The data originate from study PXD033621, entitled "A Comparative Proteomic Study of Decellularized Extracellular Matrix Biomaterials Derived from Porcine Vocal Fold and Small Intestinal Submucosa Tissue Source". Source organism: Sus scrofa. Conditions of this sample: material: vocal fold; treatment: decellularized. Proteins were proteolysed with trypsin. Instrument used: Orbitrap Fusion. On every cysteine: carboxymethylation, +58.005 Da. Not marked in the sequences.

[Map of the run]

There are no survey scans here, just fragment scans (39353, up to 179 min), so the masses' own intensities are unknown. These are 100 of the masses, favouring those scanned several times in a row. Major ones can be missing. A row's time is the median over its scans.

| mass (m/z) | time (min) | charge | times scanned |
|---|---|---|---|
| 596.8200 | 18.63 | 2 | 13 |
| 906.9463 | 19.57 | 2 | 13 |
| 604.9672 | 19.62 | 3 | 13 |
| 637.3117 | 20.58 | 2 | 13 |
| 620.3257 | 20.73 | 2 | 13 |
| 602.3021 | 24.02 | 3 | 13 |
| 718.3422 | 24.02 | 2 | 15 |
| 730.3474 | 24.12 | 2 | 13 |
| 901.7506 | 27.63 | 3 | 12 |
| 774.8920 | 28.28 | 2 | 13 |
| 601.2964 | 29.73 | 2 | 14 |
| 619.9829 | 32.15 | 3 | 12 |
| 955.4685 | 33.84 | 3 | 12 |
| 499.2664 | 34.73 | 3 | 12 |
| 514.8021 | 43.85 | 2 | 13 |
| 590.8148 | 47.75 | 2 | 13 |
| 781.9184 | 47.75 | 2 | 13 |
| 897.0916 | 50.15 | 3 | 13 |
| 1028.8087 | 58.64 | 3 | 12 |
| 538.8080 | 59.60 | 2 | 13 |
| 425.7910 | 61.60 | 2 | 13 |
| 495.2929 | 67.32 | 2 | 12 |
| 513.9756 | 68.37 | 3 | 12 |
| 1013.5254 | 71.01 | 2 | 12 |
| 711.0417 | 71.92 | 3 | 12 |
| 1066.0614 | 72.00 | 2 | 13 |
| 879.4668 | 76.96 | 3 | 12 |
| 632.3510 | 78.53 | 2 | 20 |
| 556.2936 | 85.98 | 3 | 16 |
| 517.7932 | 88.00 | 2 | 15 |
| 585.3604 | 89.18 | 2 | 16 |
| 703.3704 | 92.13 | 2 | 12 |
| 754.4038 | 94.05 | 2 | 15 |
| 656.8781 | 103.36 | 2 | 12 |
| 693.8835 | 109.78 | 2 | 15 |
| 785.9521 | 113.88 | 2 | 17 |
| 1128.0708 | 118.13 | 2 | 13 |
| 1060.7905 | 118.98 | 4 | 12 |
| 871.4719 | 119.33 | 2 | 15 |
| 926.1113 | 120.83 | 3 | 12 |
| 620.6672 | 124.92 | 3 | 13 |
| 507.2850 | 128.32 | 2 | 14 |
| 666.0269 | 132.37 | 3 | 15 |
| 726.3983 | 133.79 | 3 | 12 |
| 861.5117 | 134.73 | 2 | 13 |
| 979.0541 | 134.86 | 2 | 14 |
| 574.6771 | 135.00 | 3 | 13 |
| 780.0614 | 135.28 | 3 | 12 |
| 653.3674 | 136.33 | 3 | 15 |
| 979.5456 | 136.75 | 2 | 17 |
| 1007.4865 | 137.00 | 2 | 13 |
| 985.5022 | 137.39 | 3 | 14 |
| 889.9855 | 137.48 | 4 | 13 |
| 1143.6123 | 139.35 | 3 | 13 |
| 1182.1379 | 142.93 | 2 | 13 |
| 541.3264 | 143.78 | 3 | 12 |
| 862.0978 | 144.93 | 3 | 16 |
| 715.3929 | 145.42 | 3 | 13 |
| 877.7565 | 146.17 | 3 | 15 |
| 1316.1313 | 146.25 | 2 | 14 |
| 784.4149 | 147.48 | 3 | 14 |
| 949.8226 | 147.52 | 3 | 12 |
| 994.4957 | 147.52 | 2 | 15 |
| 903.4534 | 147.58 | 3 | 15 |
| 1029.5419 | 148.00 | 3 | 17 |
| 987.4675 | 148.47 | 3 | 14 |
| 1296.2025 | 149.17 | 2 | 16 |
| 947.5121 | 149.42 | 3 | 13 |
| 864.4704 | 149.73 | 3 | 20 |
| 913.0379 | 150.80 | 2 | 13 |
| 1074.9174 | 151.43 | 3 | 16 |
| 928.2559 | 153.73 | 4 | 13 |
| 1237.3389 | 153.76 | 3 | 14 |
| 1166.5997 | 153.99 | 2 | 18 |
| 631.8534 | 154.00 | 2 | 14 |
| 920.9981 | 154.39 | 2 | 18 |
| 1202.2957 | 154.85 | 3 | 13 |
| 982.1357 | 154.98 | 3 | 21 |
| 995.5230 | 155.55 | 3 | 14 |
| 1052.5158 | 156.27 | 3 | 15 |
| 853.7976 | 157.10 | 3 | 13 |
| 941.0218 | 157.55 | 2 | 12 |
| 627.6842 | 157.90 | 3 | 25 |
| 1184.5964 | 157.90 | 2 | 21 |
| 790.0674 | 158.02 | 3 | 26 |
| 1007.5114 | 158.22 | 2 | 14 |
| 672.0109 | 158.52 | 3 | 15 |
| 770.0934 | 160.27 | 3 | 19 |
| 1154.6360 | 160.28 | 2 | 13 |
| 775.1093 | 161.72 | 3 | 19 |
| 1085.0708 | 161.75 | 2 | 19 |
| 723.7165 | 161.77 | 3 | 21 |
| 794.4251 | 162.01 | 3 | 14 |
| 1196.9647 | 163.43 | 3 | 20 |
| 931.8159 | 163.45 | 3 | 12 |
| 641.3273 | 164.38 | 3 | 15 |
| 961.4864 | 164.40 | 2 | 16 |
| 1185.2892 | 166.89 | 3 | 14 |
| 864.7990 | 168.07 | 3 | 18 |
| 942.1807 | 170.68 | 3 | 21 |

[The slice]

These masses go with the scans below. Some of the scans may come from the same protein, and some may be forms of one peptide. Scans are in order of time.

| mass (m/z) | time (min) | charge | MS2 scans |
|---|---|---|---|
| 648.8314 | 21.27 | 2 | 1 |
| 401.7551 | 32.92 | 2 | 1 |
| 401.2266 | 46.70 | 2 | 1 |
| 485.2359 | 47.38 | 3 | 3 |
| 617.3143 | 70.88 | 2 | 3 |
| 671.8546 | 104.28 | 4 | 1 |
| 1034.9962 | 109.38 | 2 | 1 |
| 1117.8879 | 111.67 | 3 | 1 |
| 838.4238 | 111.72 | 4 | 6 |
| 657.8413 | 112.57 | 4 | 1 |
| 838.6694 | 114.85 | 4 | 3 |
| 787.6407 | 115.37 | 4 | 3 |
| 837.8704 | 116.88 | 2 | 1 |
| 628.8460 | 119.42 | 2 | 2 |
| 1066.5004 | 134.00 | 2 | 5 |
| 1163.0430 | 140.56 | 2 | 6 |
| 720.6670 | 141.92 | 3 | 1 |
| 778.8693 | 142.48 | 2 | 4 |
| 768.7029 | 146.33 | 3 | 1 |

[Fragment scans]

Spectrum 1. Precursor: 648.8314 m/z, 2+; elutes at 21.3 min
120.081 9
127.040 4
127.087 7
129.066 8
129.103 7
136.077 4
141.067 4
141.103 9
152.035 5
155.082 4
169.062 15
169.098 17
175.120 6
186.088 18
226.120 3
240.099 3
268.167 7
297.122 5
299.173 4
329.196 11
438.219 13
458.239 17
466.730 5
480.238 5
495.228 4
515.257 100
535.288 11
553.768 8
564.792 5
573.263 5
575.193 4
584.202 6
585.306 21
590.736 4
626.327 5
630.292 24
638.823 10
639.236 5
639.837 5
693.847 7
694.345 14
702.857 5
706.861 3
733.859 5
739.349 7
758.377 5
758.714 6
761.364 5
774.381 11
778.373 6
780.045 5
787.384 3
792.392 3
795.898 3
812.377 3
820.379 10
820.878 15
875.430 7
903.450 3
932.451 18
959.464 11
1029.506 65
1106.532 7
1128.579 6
Call: APVPGPQDSVSSR
Conf.: 99%
Other candidates: none found
Protein: Stomatin-like protein 2, mitochondrial (STOML2, A0A8D1LTP0)
Fragment ions:
127.087	int PG-CO
141.103	a_2+
155.082	int PG
169.098	b_2+
175.120	y_1+
226.120	int PQ
268.167	b_3+
438.219	y_8++
466.730	y_9++
495.228	int PGPQD
515.257	y_10++
535.288	y_5+
564.792	y_11++
639.837	prec-H2O++
778.373	y_7+
875.430	y_8+
932.451	y_9+
1029.506	y_10+
1128.579	y_11+

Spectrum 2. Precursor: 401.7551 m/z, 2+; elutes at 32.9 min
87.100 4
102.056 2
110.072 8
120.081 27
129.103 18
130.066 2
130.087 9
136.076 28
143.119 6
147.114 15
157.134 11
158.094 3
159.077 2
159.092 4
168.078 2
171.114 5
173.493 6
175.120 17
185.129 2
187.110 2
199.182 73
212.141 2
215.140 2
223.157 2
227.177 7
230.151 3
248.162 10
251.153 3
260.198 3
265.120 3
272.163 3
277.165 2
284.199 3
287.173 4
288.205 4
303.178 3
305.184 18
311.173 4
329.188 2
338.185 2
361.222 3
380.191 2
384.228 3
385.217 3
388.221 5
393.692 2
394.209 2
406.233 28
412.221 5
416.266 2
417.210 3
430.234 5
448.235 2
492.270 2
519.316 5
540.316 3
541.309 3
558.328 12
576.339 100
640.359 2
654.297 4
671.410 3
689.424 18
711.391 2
Call: LIGLTGTK
Conf.: 99%
Other candidates: none found
Protein: Protein SCO1 homolog, mitochondrial (SCO1, A0A8D1S3Y2)
Fragment ions:
129.103	y_1-H2O+
130.087	y_1-NH3+
143.119	int IG-CO
147.114	y_1+
159.077	int TG
171.114	int IG
199.182	a_2+
215.140	int LT
227.177	b_2+
230.151	y_2-H2O+
248.162	y_2+
272.163	int GLT
284.199	b_3+
287.173	y_3-H2O+
305.184	y_3+
388.221	y_4-H2O+
406.233	y_4+
519.316	y_5+
558.328	y_6-H2O+
576.339	y_6+
671.410	y_7-H2O+
689.424	y_7+

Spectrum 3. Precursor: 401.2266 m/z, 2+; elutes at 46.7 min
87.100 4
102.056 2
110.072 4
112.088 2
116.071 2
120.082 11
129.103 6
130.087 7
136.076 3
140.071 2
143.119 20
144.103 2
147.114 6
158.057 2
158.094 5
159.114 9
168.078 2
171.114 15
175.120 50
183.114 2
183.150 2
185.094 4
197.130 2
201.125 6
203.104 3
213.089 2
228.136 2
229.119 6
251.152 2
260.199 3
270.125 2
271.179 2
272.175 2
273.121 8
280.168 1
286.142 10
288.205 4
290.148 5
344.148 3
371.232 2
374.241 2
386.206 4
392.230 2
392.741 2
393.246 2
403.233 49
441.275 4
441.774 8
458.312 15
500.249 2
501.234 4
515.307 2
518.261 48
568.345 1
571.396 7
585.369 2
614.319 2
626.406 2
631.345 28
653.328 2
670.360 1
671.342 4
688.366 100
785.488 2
Call: LGLDLDR
Conf.: 90%
Other candidates: IGLEVDR - 5%
More than one sequence is compatible with the scan.
Protein: NADH dehydrogenase [ubiquinone] iron-sulfur protein 5 (NDUFS5, A0A4X1VX77)
Fragment ions for the leading candidate:
112.088	imm R-NH3
143.119	a_2+
158.094	y_1-NH3+
171.114	b_2+
175.120	y_1+
201.125	int LD-CO
229.119	int LD
273.121	y_2-NH3+
286.142	int GLD
290.148	y_2+
344.148	int DLD
386.206	y_3-NH3+
403.233	y_3+
500.249	y_4-H2O+
501.234	y_4-NH3+
518.261	y_4+
614.319	y_5-NH3+
631.345	y_5+
670.360	y_6-H2O+
671.342	y_6-NH3+
688.366	y_6+

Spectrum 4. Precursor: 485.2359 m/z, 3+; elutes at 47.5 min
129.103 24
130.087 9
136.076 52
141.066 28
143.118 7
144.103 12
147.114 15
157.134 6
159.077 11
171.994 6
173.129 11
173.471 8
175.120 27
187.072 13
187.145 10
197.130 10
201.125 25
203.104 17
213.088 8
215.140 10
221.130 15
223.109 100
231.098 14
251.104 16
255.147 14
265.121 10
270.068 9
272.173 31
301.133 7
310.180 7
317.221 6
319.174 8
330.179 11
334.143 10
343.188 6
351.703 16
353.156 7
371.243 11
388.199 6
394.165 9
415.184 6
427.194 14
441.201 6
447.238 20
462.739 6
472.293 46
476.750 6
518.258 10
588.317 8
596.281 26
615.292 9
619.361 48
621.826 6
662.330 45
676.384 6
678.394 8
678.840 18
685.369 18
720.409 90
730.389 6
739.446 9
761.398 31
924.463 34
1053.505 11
Call: ADLTEYVSQHYK
Conf.: 99%
Other candidates: none found
Protein: Cytochrome b-c1 complex subunit 1, mitochondrial (UQCRC1, A0A4X1T0P2)
Fragment ions:
129.103	y_1-H2O+
130.087	y_1-NH3+
136.076	imm Y
147.114	y_1+
159.077	a_2+
187.072	b_2+
310.180	y_2+
353.156	int SQH
394.165	int TEY
447.238	y_3+
462.739	y_7++
662.330	y_5+
761.398	y_6+
924.463	y_7+
1053.505	y_8+

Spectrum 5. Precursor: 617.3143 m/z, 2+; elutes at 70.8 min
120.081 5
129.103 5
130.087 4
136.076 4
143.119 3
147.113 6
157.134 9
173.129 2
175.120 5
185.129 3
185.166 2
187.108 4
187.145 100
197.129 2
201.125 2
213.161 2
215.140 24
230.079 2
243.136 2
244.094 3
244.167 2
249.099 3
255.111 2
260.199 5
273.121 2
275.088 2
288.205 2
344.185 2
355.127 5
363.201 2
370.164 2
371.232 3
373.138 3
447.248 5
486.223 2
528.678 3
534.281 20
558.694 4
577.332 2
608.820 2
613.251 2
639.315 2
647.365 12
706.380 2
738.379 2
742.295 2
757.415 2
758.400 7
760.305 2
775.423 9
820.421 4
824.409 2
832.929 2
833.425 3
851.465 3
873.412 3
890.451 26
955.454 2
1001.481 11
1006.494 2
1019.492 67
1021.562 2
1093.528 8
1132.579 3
Call: no reliable match

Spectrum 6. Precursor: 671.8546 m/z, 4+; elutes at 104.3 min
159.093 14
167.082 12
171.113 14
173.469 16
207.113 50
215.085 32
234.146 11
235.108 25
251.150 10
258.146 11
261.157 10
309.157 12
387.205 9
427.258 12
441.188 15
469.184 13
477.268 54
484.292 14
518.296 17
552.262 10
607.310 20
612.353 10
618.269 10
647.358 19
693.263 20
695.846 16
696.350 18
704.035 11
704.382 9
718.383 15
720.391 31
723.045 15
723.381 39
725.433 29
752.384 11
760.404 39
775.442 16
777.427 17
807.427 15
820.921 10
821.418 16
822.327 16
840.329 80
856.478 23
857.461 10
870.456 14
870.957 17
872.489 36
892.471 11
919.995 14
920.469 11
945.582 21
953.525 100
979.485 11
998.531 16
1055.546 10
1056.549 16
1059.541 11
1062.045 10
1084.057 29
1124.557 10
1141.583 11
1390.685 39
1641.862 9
Call: AVSFIGN(+0.98)GVVVHLPGLFEEAEKNEK
Conf.: 75%
Other candidates: none found
Protein: Adenylosuccinate synthetase isozyme 1 (ADSS1, A4Z6H0), if the peptide is right
Fragment ions:
171.113	b_2+
258.146	b_3+
387.205	b_4-H2O+
518.296	b_5+
695.846	y_12++
696.350	y_12++ 13C
704.035	y_19+++
718.383	y_6+
723.045	y_20+++
723.381	y_20+++ 13C
752.384	y_13++
820.921	y_14++
821.418	y_14++ 13C
870.456	y_15++
870.957	y_15++ 13C
919.995	y_16++
1055.546	y_19++
1084.057	b_21++
1390.685	y_12+

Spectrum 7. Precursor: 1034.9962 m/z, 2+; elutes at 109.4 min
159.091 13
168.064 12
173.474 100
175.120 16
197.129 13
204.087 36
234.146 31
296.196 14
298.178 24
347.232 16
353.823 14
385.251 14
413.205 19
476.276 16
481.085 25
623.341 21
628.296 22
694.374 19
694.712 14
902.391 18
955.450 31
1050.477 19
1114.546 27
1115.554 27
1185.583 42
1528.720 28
Call: (+27.99)-GIVDQSQQAYQEAFEISK
Conf.: 85%
Other candidates: none found
Protein: Tyrosine 3-monooxygenase/tryptophan 5-monooxygenase activation protein zeta (YWHAZ, A0A8D0K004)
Fragment ions:
234.146	y_2+
298.178	b_3+
347.232	y_3+
413.205	b_4+
476.276	y_4+
623.341	y_5+
628.296	b_6+
694.374	y_6+
955.450	b_9+
1114.546	y_9+
1115.554	y_9+ 13C
1185.583	y_10+
1528.720	y_13+

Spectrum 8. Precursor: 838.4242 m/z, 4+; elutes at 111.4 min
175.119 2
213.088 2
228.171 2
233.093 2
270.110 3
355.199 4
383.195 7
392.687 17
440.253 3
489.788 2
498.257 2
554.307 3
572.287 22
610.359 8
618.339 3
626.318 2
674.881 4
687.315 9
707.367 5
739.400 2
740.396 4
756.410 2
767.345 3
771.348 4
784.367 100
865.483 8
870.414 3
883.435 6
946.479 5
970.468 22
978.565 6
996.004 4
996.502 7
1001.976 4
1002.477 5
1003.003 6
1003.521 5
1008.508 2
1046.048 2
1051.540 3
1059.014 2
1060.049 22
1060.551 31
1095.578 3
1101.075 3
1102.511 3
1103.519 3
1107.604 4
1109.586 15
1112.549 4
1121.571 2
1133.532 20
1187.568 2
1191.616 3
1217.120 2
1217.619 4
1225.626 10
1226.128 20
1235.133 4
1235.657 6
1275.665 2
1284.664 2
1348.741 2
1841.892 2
Call: KVPDGLPSALEQLYLEHNNVYSVPDSYFR
Conf.: 99%
Other candidates: none found
Protein: Fibromodulin (FMOD, A0A8D1W6S0)
Fragment ions:
175.119	y_1+
213.088	int PD
228.171	b_2+
270.110	int PDG
355.199	int GLPS
383.195	int PDGL
392.687	y_6++
440.253	b_4+
489.788	b_10++
498.257	int PSALE
554.307	b_11++
572.287	y_4+
610.359	b_6+
618.339	b_12++
626.318	int PSALEQ
674.881	b_13++
687.315	y_5+
756.410	b_14++
767.345	y_6-NH3+
784.367	y_6+
865.483	b_9+
883.435	y_7+
970.468	y_8+
978.565	b_10+
1001.976	y_16++
1002.477	y_16++ 13C
1051.540	b_19-NH3++
1060.049	b_19++
1060.551	b_19++ 13C
1101.075	b_20-NH3++
1107.604	b_11+
1109.586	b_20++
1133.532	y_9+
1225.626	b_22-H2O++
1226.128	b_22-NH3++
1275.665	b_23-NH3++

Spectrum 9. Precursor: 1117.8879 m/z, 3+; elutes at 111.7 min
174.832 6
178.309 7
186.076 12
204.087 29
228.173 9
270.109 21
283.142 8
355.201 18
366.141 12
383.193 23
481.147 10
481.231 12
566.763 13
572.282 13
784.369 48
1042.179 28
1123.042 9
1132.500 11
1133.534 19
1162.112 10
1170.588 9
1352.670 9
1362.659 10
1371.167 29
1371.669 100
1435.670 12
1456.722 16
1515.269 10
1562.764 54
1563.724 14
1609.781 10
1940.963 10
Call: KVPDGLPSALEQLYLEHN(+0.98)NVYSVPDSYFR
Conf.: 40%
Other candidates: KVPDGLPSALEQLYLEHNN(+0.98)VYSVPDSYFR - 30%; KVPDGLPSALEQ(+0.98)LYLEHNNVYSVPDSYFR - 15%
Localization is not certain.
Protein: Fibromodulin (FMOD, A0A8D1W6S0)
Fragment ions for the leading candidate:
228.173	b_2+
270.109	int PDG
355.201	int GLPS
784.369	y_6+
1042.179	y_27+++
1123.042	y_18++
1133.534	y_9+
1362.659	y_23-H2O++
1371.669	y_23++
1456.722	y_25++
1562.764	y_27++

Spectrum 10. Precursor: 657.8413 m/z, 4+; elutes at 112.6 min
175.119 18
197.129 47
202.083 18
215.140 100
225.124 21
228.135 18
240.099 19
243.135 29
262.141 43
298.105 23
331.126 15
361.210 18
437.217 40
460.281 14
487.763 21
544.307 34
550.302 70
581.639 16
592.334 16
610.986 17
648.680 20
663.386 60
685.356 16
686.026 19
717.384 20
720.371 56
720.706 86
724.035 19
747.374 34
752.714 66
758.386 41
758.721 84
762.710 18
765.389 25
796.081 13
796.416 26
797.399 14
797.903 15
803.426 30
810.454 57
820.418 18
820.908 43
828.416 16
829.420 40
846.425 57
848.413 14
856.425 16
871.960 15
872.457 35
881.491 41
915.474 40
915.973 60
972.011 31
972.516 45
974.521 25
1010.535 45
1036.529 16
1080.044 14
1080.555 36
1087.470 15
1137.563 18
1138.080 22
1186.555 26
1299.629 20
Call: ELINSELSHFLEEIKEQEVVDK
Conf.: 99%
Other candidates: none found
Protein: Protein S100-B (S100B, A0A8W4FCZ9)
Fragment ions:
215.140	a_2+
225.124	b_2-H2O+
243.135	b_2+
262.141	y_2+
331.126	int NSE
361.210	y_3+
460.281	y_4+
487.763	y_8++
544.307	y_9++
581.639	y_14+++
717.384	y_6+
720.371	y_18+++
720.706	y_18+++ 13C
758.386	y_19+++
758.721	y_19+++ 13C
796.081	y_20+++
796.416	y_20+++ 13C
803.426	y_13++
828.416	y_7-H2O+
846.425	y_7+
871.960	y_14++
915.474	y_15++
915.973	y_15++ 13C
972.011	y_16++
972.516	y_16++ 13C
974.521	y_8+
1036.529	y_17++
1080.044	y_18++
1080.555	y_18++ 13C

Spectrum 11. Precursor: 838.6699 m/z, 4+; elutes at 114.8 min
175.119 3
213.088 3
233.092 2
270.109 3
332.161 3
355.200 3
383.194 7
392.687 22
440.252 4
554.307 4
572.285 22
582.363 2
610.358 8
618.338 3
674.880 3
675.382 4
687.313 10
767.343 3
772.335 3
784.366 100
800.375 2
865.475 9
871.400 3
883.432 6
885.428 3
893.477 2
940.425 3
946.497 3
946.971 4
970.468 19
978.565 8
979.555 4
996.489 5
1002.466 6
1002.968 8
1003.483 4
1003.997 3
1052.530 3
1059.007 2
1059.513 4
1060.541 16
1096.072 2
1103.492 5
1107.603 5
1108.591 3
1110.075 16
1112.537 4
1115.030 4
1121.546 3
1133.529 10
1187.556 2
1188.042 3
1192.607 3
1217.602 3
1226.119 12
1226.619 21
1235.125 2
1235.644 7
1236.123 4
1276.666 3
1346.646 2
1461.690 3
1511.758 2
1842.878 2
Relative to scan 8, this peptide measures about 0.98 Da heavier. Shared peaks include that scan's y_1+, y_4+, y_5+, y_6+, y_6++, y_7+, y_8+ and y_9+. Shifted by that mass, divided by the ion's charge: scan 8's b_19++ to 1060.541, b_20++ to 1110.075, y_16++ to 1002.466.
Call: KVPDGLPSALEQLYLEHN(+0.98)NVYSVPDSYFR
Conf.: 75%
Other candidates: KVPDGLPSALEQLYLEHNN(+0.98)VYSVPDSYFR - 10%
Localization is not certain.
Protein: Fibromodulin (FMOD, A0A8D1W6S0)
Fragment ions for the leading candidate:
175.119	y_1+
213.088	int PD
270.109	int PDG
355.200	int GLPS
383.194	int PDGL
392.687	y_6++
440.252	b_4+
554.307	b_11++
572.285	y_4+
582.363	a_6+
610.358	b_6+
618.338	b_12++
674.880	b_13++
675.382	b_13++ 13C
687.313	y_5+
767.343	y_6-NH3+
784.366	y_6+
865.475	b_9+
883.432	y_7+
970.468	y_8+
978.565	b_10+
1002.466	y_16++
1002.968	y_16++ 13C
1059.007	y_17++
1059.513	y_17++ 13C
1060.541	b_19++
1107.603	b_11+
1110.075	b_20++
1133.529	y_9+
1187.556	y_19++
1226.119	b_22-H2O++
1226.619	b_22-NH3++
1235.125	b_22++
1346.646	y_11+

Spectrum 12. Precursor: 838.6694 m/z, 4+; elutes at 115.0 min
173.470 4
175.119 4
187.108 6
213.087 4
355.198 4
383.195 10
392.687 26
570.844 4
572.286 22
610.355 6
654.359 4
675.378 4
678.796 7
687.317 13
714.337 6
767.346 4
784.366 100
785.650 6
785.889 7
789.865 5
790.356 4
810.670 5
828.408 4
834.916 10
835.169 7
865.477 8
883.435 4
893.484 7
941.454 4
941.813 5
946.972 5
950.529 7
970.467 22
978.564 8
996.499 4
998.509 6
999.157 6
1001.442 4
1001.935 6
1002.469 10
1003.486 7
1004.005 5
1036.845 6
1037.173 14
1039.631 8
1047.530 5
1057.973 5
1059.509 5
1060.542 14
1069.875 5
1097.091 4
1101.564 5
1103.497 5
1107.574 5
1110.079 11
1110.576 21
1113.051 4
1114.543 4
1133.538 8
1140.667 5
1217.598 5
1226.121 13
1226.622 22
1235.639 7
Call: KVPDGLPSALEQLYLEHNN(+0.98)VYSVPDSYFR
Conf.: 45%
Other candidates: KVPDGLPSALEQLYLEHN(+0.98)NVYSVPDSYFR - 35%
Localization is not certain.
Protein: Fibromodulin (FMOD, A0A8D1W6S0), if the peptide is right
Fragment ions for the leading candidate:
175.119	y_1+
187.108	int SV
213.087	int PD
355.198	int GLPS
383.195	int PDGL
392.687	y_6++
572.286	y_4+
610.355	b_6+
687.317	y_5+
767.346	y_6-NH3+
784.366	y_6+
865.477	b_9+
883.435	y_7+
970.467	y_8+
978.564	b_10+
1002.469	y_16++
1060.542	b_19++
1101.564	b_20-NH3++
1110.079	b_20++
1110.576	b_20++ 13C
1114.543	y_18-NH3++
1133.538	y_9+
1226.121	b_22-H2O++
1226.622	b_22-NH3++

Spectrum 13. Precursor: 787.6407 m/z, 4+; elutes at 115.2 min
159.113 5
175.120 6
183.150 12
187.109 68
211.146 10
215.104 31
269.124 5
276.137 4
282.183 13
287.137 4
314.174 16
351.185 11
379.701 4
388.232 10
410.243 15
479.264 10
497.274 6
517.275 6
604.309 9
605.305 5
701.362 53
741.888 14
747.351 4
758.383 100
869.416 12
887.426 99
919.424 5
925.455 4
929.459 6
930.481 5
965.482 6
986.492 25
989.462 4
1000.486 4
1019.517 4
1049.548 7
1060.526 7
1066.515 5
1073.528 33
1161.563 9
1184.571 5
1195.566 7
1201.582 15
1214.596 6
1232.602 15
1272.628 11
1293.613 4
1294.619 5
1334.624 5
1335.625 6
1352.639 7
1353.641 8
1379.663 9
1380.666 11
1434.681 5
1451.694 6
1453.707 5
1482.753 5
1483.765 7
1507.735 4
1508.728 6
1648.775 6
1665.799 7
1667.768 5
Call: DVVFDYLHATAFQGTPLAQSVEGPSENVR
Conf.: 99%
Other candidates: none found
Protein: Cytochrome b-c1 complex subunit 1, mitochondrial (UQCRC1, A0A4X1T0P2)
Fragment ions:
175.120	y_1+
183.150	int PL-CO
187.109	a_2+
211.146	int PL
215.104	b_2+
269.124	int QGT-H2O
276.137	int FQ
282.183	int PLA
287.137	int QGT
314.174	b_3+
351.185	y_6++
379.701	y_7++
388.232	y_3+
410.243	int PLAQ
497.274	int PLAQS
517.275	y_4+
604.309	y_5+
701.362	y_6+
741.888	y_14++
758.383	y_7+
869.416	y_8-H2O+
887.426	y_8+
929.459	b_17-H2O++
965.482	b_18-NH3++
986.492	y_9+
1060.526	b_9+
1073.528	y_10+
1161.563	b_10+
1184.571	y_11-NH3+
1201.582	y_11+
1214.596	b_11-H2O+
1232.602	b_11+
1272.628	y_12+
1379.663	b_12+
1380.666	b_26++
1482.753	y_14+
1483.765	y_14+ 13C
1507.735	b_13+
1508.728	b_13+ 13C
1648.775	b_15-NH3+
1665.799	b_15+

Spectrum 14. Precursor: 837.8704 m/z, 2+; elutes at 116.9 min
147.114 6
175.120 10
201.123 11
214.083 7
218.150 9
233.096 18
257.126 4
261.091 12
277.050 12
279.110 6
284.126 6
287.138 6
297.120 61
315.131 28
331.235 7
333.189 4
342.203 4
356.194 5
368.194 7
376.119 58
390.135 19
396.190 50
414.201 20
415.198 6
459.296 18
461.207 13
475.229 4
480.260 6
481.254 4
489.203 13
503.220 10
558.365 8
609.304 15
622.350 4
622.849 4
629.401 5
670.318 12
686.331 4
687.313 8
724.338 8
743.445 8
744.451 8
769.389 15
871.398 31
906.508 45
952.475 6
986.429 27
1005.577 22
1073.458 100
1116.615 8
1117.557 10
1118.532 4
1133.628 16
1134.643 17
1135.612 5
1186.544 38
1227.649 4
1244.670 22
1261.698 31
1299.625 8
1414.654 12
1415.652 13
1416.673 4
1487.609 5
Call: VCDLLSDFDEFSAR
Conf.: 99%
Other candidates: none found
Protein: Adenylosuccinate synthetase isozyme 1 (ADSS1, A4Z6H0)
Fragment ions:
175.120	y_1+
233.096	a_2+
261.091	b_2+
333.189	y_3+
342.203	int DLL
376.119	b_3+
390.135	int CDL
461.207	a_4+
480.260	y_4+
489.203	b_4+
503.220	int CDLL
609.304	y_5+
871.398	y_7+
986.429	y_8+
1073.458	y_9+
1186.544	y_10+
1299.625	y_11+
1414.654	y_12+
1415.652	y_12+ 13C

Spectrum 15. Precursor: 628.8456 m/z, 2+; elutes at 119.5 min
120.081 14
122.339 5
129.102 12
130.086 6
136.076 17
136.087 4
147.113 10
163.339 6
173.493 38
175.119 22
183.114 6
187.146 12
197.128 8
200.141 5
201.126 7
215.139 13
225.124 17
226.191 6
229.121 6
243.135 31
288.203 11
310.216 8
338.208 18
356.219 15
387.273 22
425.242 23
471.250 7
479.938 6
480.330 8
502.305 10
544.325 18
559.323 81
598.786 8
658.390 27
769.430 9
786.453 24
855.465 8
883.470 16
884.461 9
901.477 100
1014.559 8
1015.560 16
Call: (+27.99)-LTIDLHFLEK
Conf.: 35%
Other candidates: none found
Protein: HAUS augmin like complex subunit 6 (HAUS6, A0A8D1UW50), if the peptide is right
Fragment ions:
120.081	imm F
129.102	y_1-H2O+
130.086	y_1-NH3+
147.113	y_1+
201.126	int ID-CO
215.139	a_2+
225.124	b_2-H2O+
229.121	int ID
243.135	b_2+
338.208	b_3-H2O+
356.219	b_3+
471.250	b_4+
769.430	y_6-NH3+
786.453	y_6+
883.470	y_7-H2O+
884.461	y_7-NH3+
901.477	y_7+
1014.559	y_8+

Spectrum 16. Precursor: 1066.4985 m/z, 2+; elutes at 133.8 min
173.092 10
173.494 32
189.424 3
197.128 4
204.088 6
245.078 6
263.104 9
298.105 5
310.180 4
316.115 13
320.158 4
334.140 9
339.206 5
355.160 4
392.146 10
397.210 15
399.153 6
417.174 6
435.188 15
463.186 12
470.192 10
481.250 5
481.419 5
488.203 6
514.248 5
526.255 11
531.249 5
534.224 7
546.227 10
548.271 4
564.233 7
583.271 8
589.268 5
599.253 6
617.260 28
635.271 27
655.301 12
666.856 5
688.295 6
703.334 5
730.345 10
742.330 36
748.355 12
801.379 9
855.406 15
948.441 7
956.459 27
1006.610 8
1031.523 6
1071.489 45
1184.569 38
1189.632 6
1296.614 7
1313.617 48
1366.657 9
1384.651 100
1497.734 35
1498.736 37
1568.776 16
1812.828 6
Call: TAFDEAIAELDTLSEESYK
Conf.: 99%
Other candidates: none found
Protein: Tyrosine 3-monooxygenase/tryptophan 5-monooxygenase activation protein zeta (YWHAZ, A0A8D0K004)
Fragment ions:
173.092	b_2+
245.078	int DE
263.104	int FD
298.105	int DEA-H2O
310.180	y_2+
316.115	int DEA
320.158	b_3+
334.140	int AFD
392.146	int FDE
397.210	y_3+
417.174	b_4-H2O+
435.188	b_4+
463.186	int AFDE
526.255	y_4+
546.227	b_5-H2O+
564.233	b_5+
617.260	b_6-H2O+
635.271	b_6+
655.301	y_5+
730.345	b_7-H2O+
742.330	y_6+
748.355	b_7+
801.379	b_8-H2O+
855.406	y_7+
948.441	b_9+
956.459	y_8+
1071.489	y_9+
1184.569	y_10+
1313.617	y_11+
1366.657	y_12-H2O+
1384.651	y_12+
1497.734	y_13+
1498.736	y_13+ 13C
1568.776	y_14+
1812.828	y_16+

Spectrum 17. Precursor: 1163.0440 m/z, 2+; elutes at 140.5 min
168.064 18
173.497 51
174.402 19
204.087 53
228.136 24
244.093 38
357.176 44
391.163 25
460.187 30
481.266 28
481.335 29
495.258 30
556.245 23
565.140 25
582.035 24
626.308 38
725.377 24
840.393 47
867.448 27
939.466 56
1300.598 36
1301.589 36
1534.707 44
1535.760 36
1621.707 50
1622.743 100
Call: INEFSISSFCTVVDVMNFSK
Conf.: 99%
Other candidates: none found
Protein: Fibromodulin (FMOD, A0A8D1W6S0)
Fragment ions:
228.136	b_2+
244.093	int NE
357.176	b_3+
391.163	int NEF
460.187	int DVMN
495.258	y_4+
626.308	y_5+
725.377	y_6+
840.393	y_7+
939.466	y_8+
1300.598	y_11+
1534.707	y_13+
1621.707	y_14+

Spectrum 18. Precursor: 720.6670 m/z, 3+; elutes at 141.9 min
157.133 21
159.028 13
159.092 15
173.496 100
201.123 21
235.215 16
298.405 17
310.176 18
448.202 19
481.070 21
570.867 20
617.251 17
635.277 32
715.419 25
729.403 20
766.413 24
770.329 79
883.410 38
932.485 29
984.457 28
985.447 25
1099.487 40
Call: TAFDEAIAELDTLSEES(+27.99)YK
Conf.: 20%
Other candidates: TAFDEAIAELDTLS(+27.99)EESYK - 20%
Localization is not certain.
Protein: Tyrosine 3-monooxygenase/tryptophan 5-monooxygenase activation protein zeta (YWHAZ, A0A8D0K004), if the peptide is right
Fragment ions for the leading candidate:
310.176	y_2+
617.251	b_6-H2O+
635.277	b_6+
770.329	y_6+
883.410	y_7+
984.457	y_8+
985.447	y_17-H2O++
1099.487	y_9+

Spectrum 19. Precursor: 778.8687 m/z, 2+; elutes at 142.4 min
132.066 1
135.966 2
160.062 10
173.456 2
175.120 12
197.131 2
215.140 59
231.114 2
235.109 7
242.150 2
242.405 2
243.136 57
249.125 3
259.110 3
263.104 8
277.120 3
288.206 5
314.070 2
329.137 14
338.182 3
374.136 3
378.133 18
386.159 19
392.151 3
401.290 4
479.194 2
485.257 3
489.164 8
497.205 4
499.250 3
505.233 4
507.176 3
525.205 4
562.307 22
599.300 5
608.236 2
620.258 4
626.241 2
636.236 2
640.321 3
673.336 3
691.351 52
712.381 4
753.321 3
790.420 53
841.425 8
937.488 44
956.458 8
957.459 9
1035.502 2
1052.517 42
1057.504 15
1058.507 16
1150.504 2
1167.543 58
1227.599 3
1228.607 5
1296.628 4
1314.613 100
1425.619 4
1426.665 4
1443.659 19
Call: IEFDDFVECLLR
Conf.: 99%
Other candidates: none found
Protein: NADH dehydrogenase [ubiquinone] iron-sulfur protein 5 (NDUFS5, A0A4X1VX77)
Fragment ions:
175.120	y_1+
215.140	a_2+
235.109	int FD-CO
243.136	b_2+
249.125	int EF-CO
259.110	int EF-H2O
263.104	int FD
277.120	int EF
288.206	y_2+
374.136	int EFD-H2O
378.133	int FDD
392.151	int EFD
401.290	y_3+
505.233	b_4+
507.176	int EFDD
525.205	int FDDF
562.307	y_4+
620.258	b_5+
673.336	y_5-H2O+
691.351	y_5+
790.420	y_6+
937.488	y_7+
1052.517	y_8+
1167.543	y_9+
1314.613	y_10+
1443.659	y_11+

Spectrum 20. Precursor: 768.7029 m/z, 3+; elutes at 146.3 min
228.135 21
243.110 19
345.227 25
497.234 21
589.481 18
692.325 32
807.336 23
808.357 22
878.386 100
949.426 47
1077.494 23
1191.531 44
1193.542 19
Call: ESLNASIVDAINQAADCWGIR
Conf.: 90%
Other candidates: none found
Protein: Stomatin-like protein 2, mitochondrial (STOML2, A0A8D1LTP0)
Fragment ions:
228.135	int LN
243.110	int NQ
345.227	y_3+
497.234	b_5-H2O+
692.325	y_5+
878.386	y_7+
949.426	y_8+
1077.494	y_9+
1191.531	y_10+

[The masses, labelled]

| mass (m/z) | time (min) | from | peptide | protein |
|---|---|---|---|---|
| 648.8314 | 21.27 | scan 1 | APVPGPQDSVSSR | STOML2 |
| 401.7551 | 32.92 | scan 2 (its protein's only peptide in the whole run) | LIGLTGTK | SCO1 (rests on one peptide) |
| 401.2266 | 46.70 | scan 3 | LGLDLDR | NDUFS5 |
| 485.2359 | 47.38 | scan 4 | ADLTEYVSQHYK | UQCRC1 |
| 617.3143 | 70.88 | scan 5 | unknown | - |
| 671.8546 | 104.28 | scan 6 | AVSFIGN(+0.98)GVVVHLPGLFEEAEKNEK (uncertain) | ADSS1, if the peptide is right |
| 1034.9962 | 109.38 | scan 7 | (+27.99)-GIVDQSQQAYQEAFEISK | YWHAZ |
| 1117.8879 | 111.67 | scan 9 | KVPDGLPSALEQLYLEHN(+0.98)NVYSVPDSYFR (site uncertain) | FMOD |
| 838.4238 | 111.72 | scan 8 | KVPDGLPSALEQLYLEHNNVYSVPDSYFR | FMOD |
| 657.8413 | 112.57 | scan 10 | ELINSELSHFLEEIKEQEVVDK | S100B |
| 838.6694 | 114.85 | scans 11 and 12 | KVPDGLPSALEQLYLEHN(+0.98)NVYSVPDSYFR (site uncertain) | FMOD |
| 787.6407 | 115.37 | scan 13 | DVVFDYLHATAFQGTPLAQSVEGPSENVR | UQCRC1 |
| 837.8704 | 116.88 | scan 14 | VCDLLSDFDEFSAR | ADSS1 |
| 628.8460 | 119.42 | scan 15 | (+27.99)-LTIDLHFLEK (only a guess) | HAUS6, if the peptide is right |
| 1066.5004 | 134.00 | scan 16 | TAFDEAIAELDTLSEESYK | YWHAZ |
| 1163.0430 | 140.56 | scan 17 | INEFSISSFCTVVDVMNFSK | FMOD |
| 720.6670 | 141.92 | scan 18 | TAFDEAIAELDTLSEES(+27.99)YK (only a guess) | YWHAZ, if the peptide is right |
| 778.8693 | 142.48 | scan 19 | IEFDDFVECLLR | NDUFS5 |
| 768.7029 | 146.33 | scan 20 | ESLNASIVDAINQAADCWGIR | STOML2 |

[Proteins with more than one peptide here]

- Scans 1 and 20: 2 peptides of Stomatin-like protein 2, mitochondrial (STOML2, A0A8D1LTP0). These scans cover residues 151-171 and 322-334 of its 356 residues.
- Scans 3 and 19: 2 peptides of NADH dehydrogenase [ubiquinone] iron-sulfur protein 5 (NDUFS5, A0A4X1VX77). These scans cover residues 10-16 and 58-69 of its 106 residues.
- Scans 4 and 13: 2 peptides of Cytochrome b-c1 complex subunit 1, mitochondrial (UQCRC1, A0A4X1T0P2). These scans cover residues 189-217 and 222-233 of its 534 residues.
- Scans 7 and 16: 2 peptides of Tyrosine 3-monooxygenase/tryptophan 5-monooxygenase activation protein zeta (YWHAZ, A0A8D0K004). These scans cover residues 157-174 and 211-229 of its 262 residues. Scan 18 may belong here too.
- Scans 8, 9, 11 and 17: 2 peptides of Fibromodulin (FMOD, A0A8D1W6S0). These scans cover residues 237-265 and 325-344 of its 376 residues. Scan 12 may belong here too.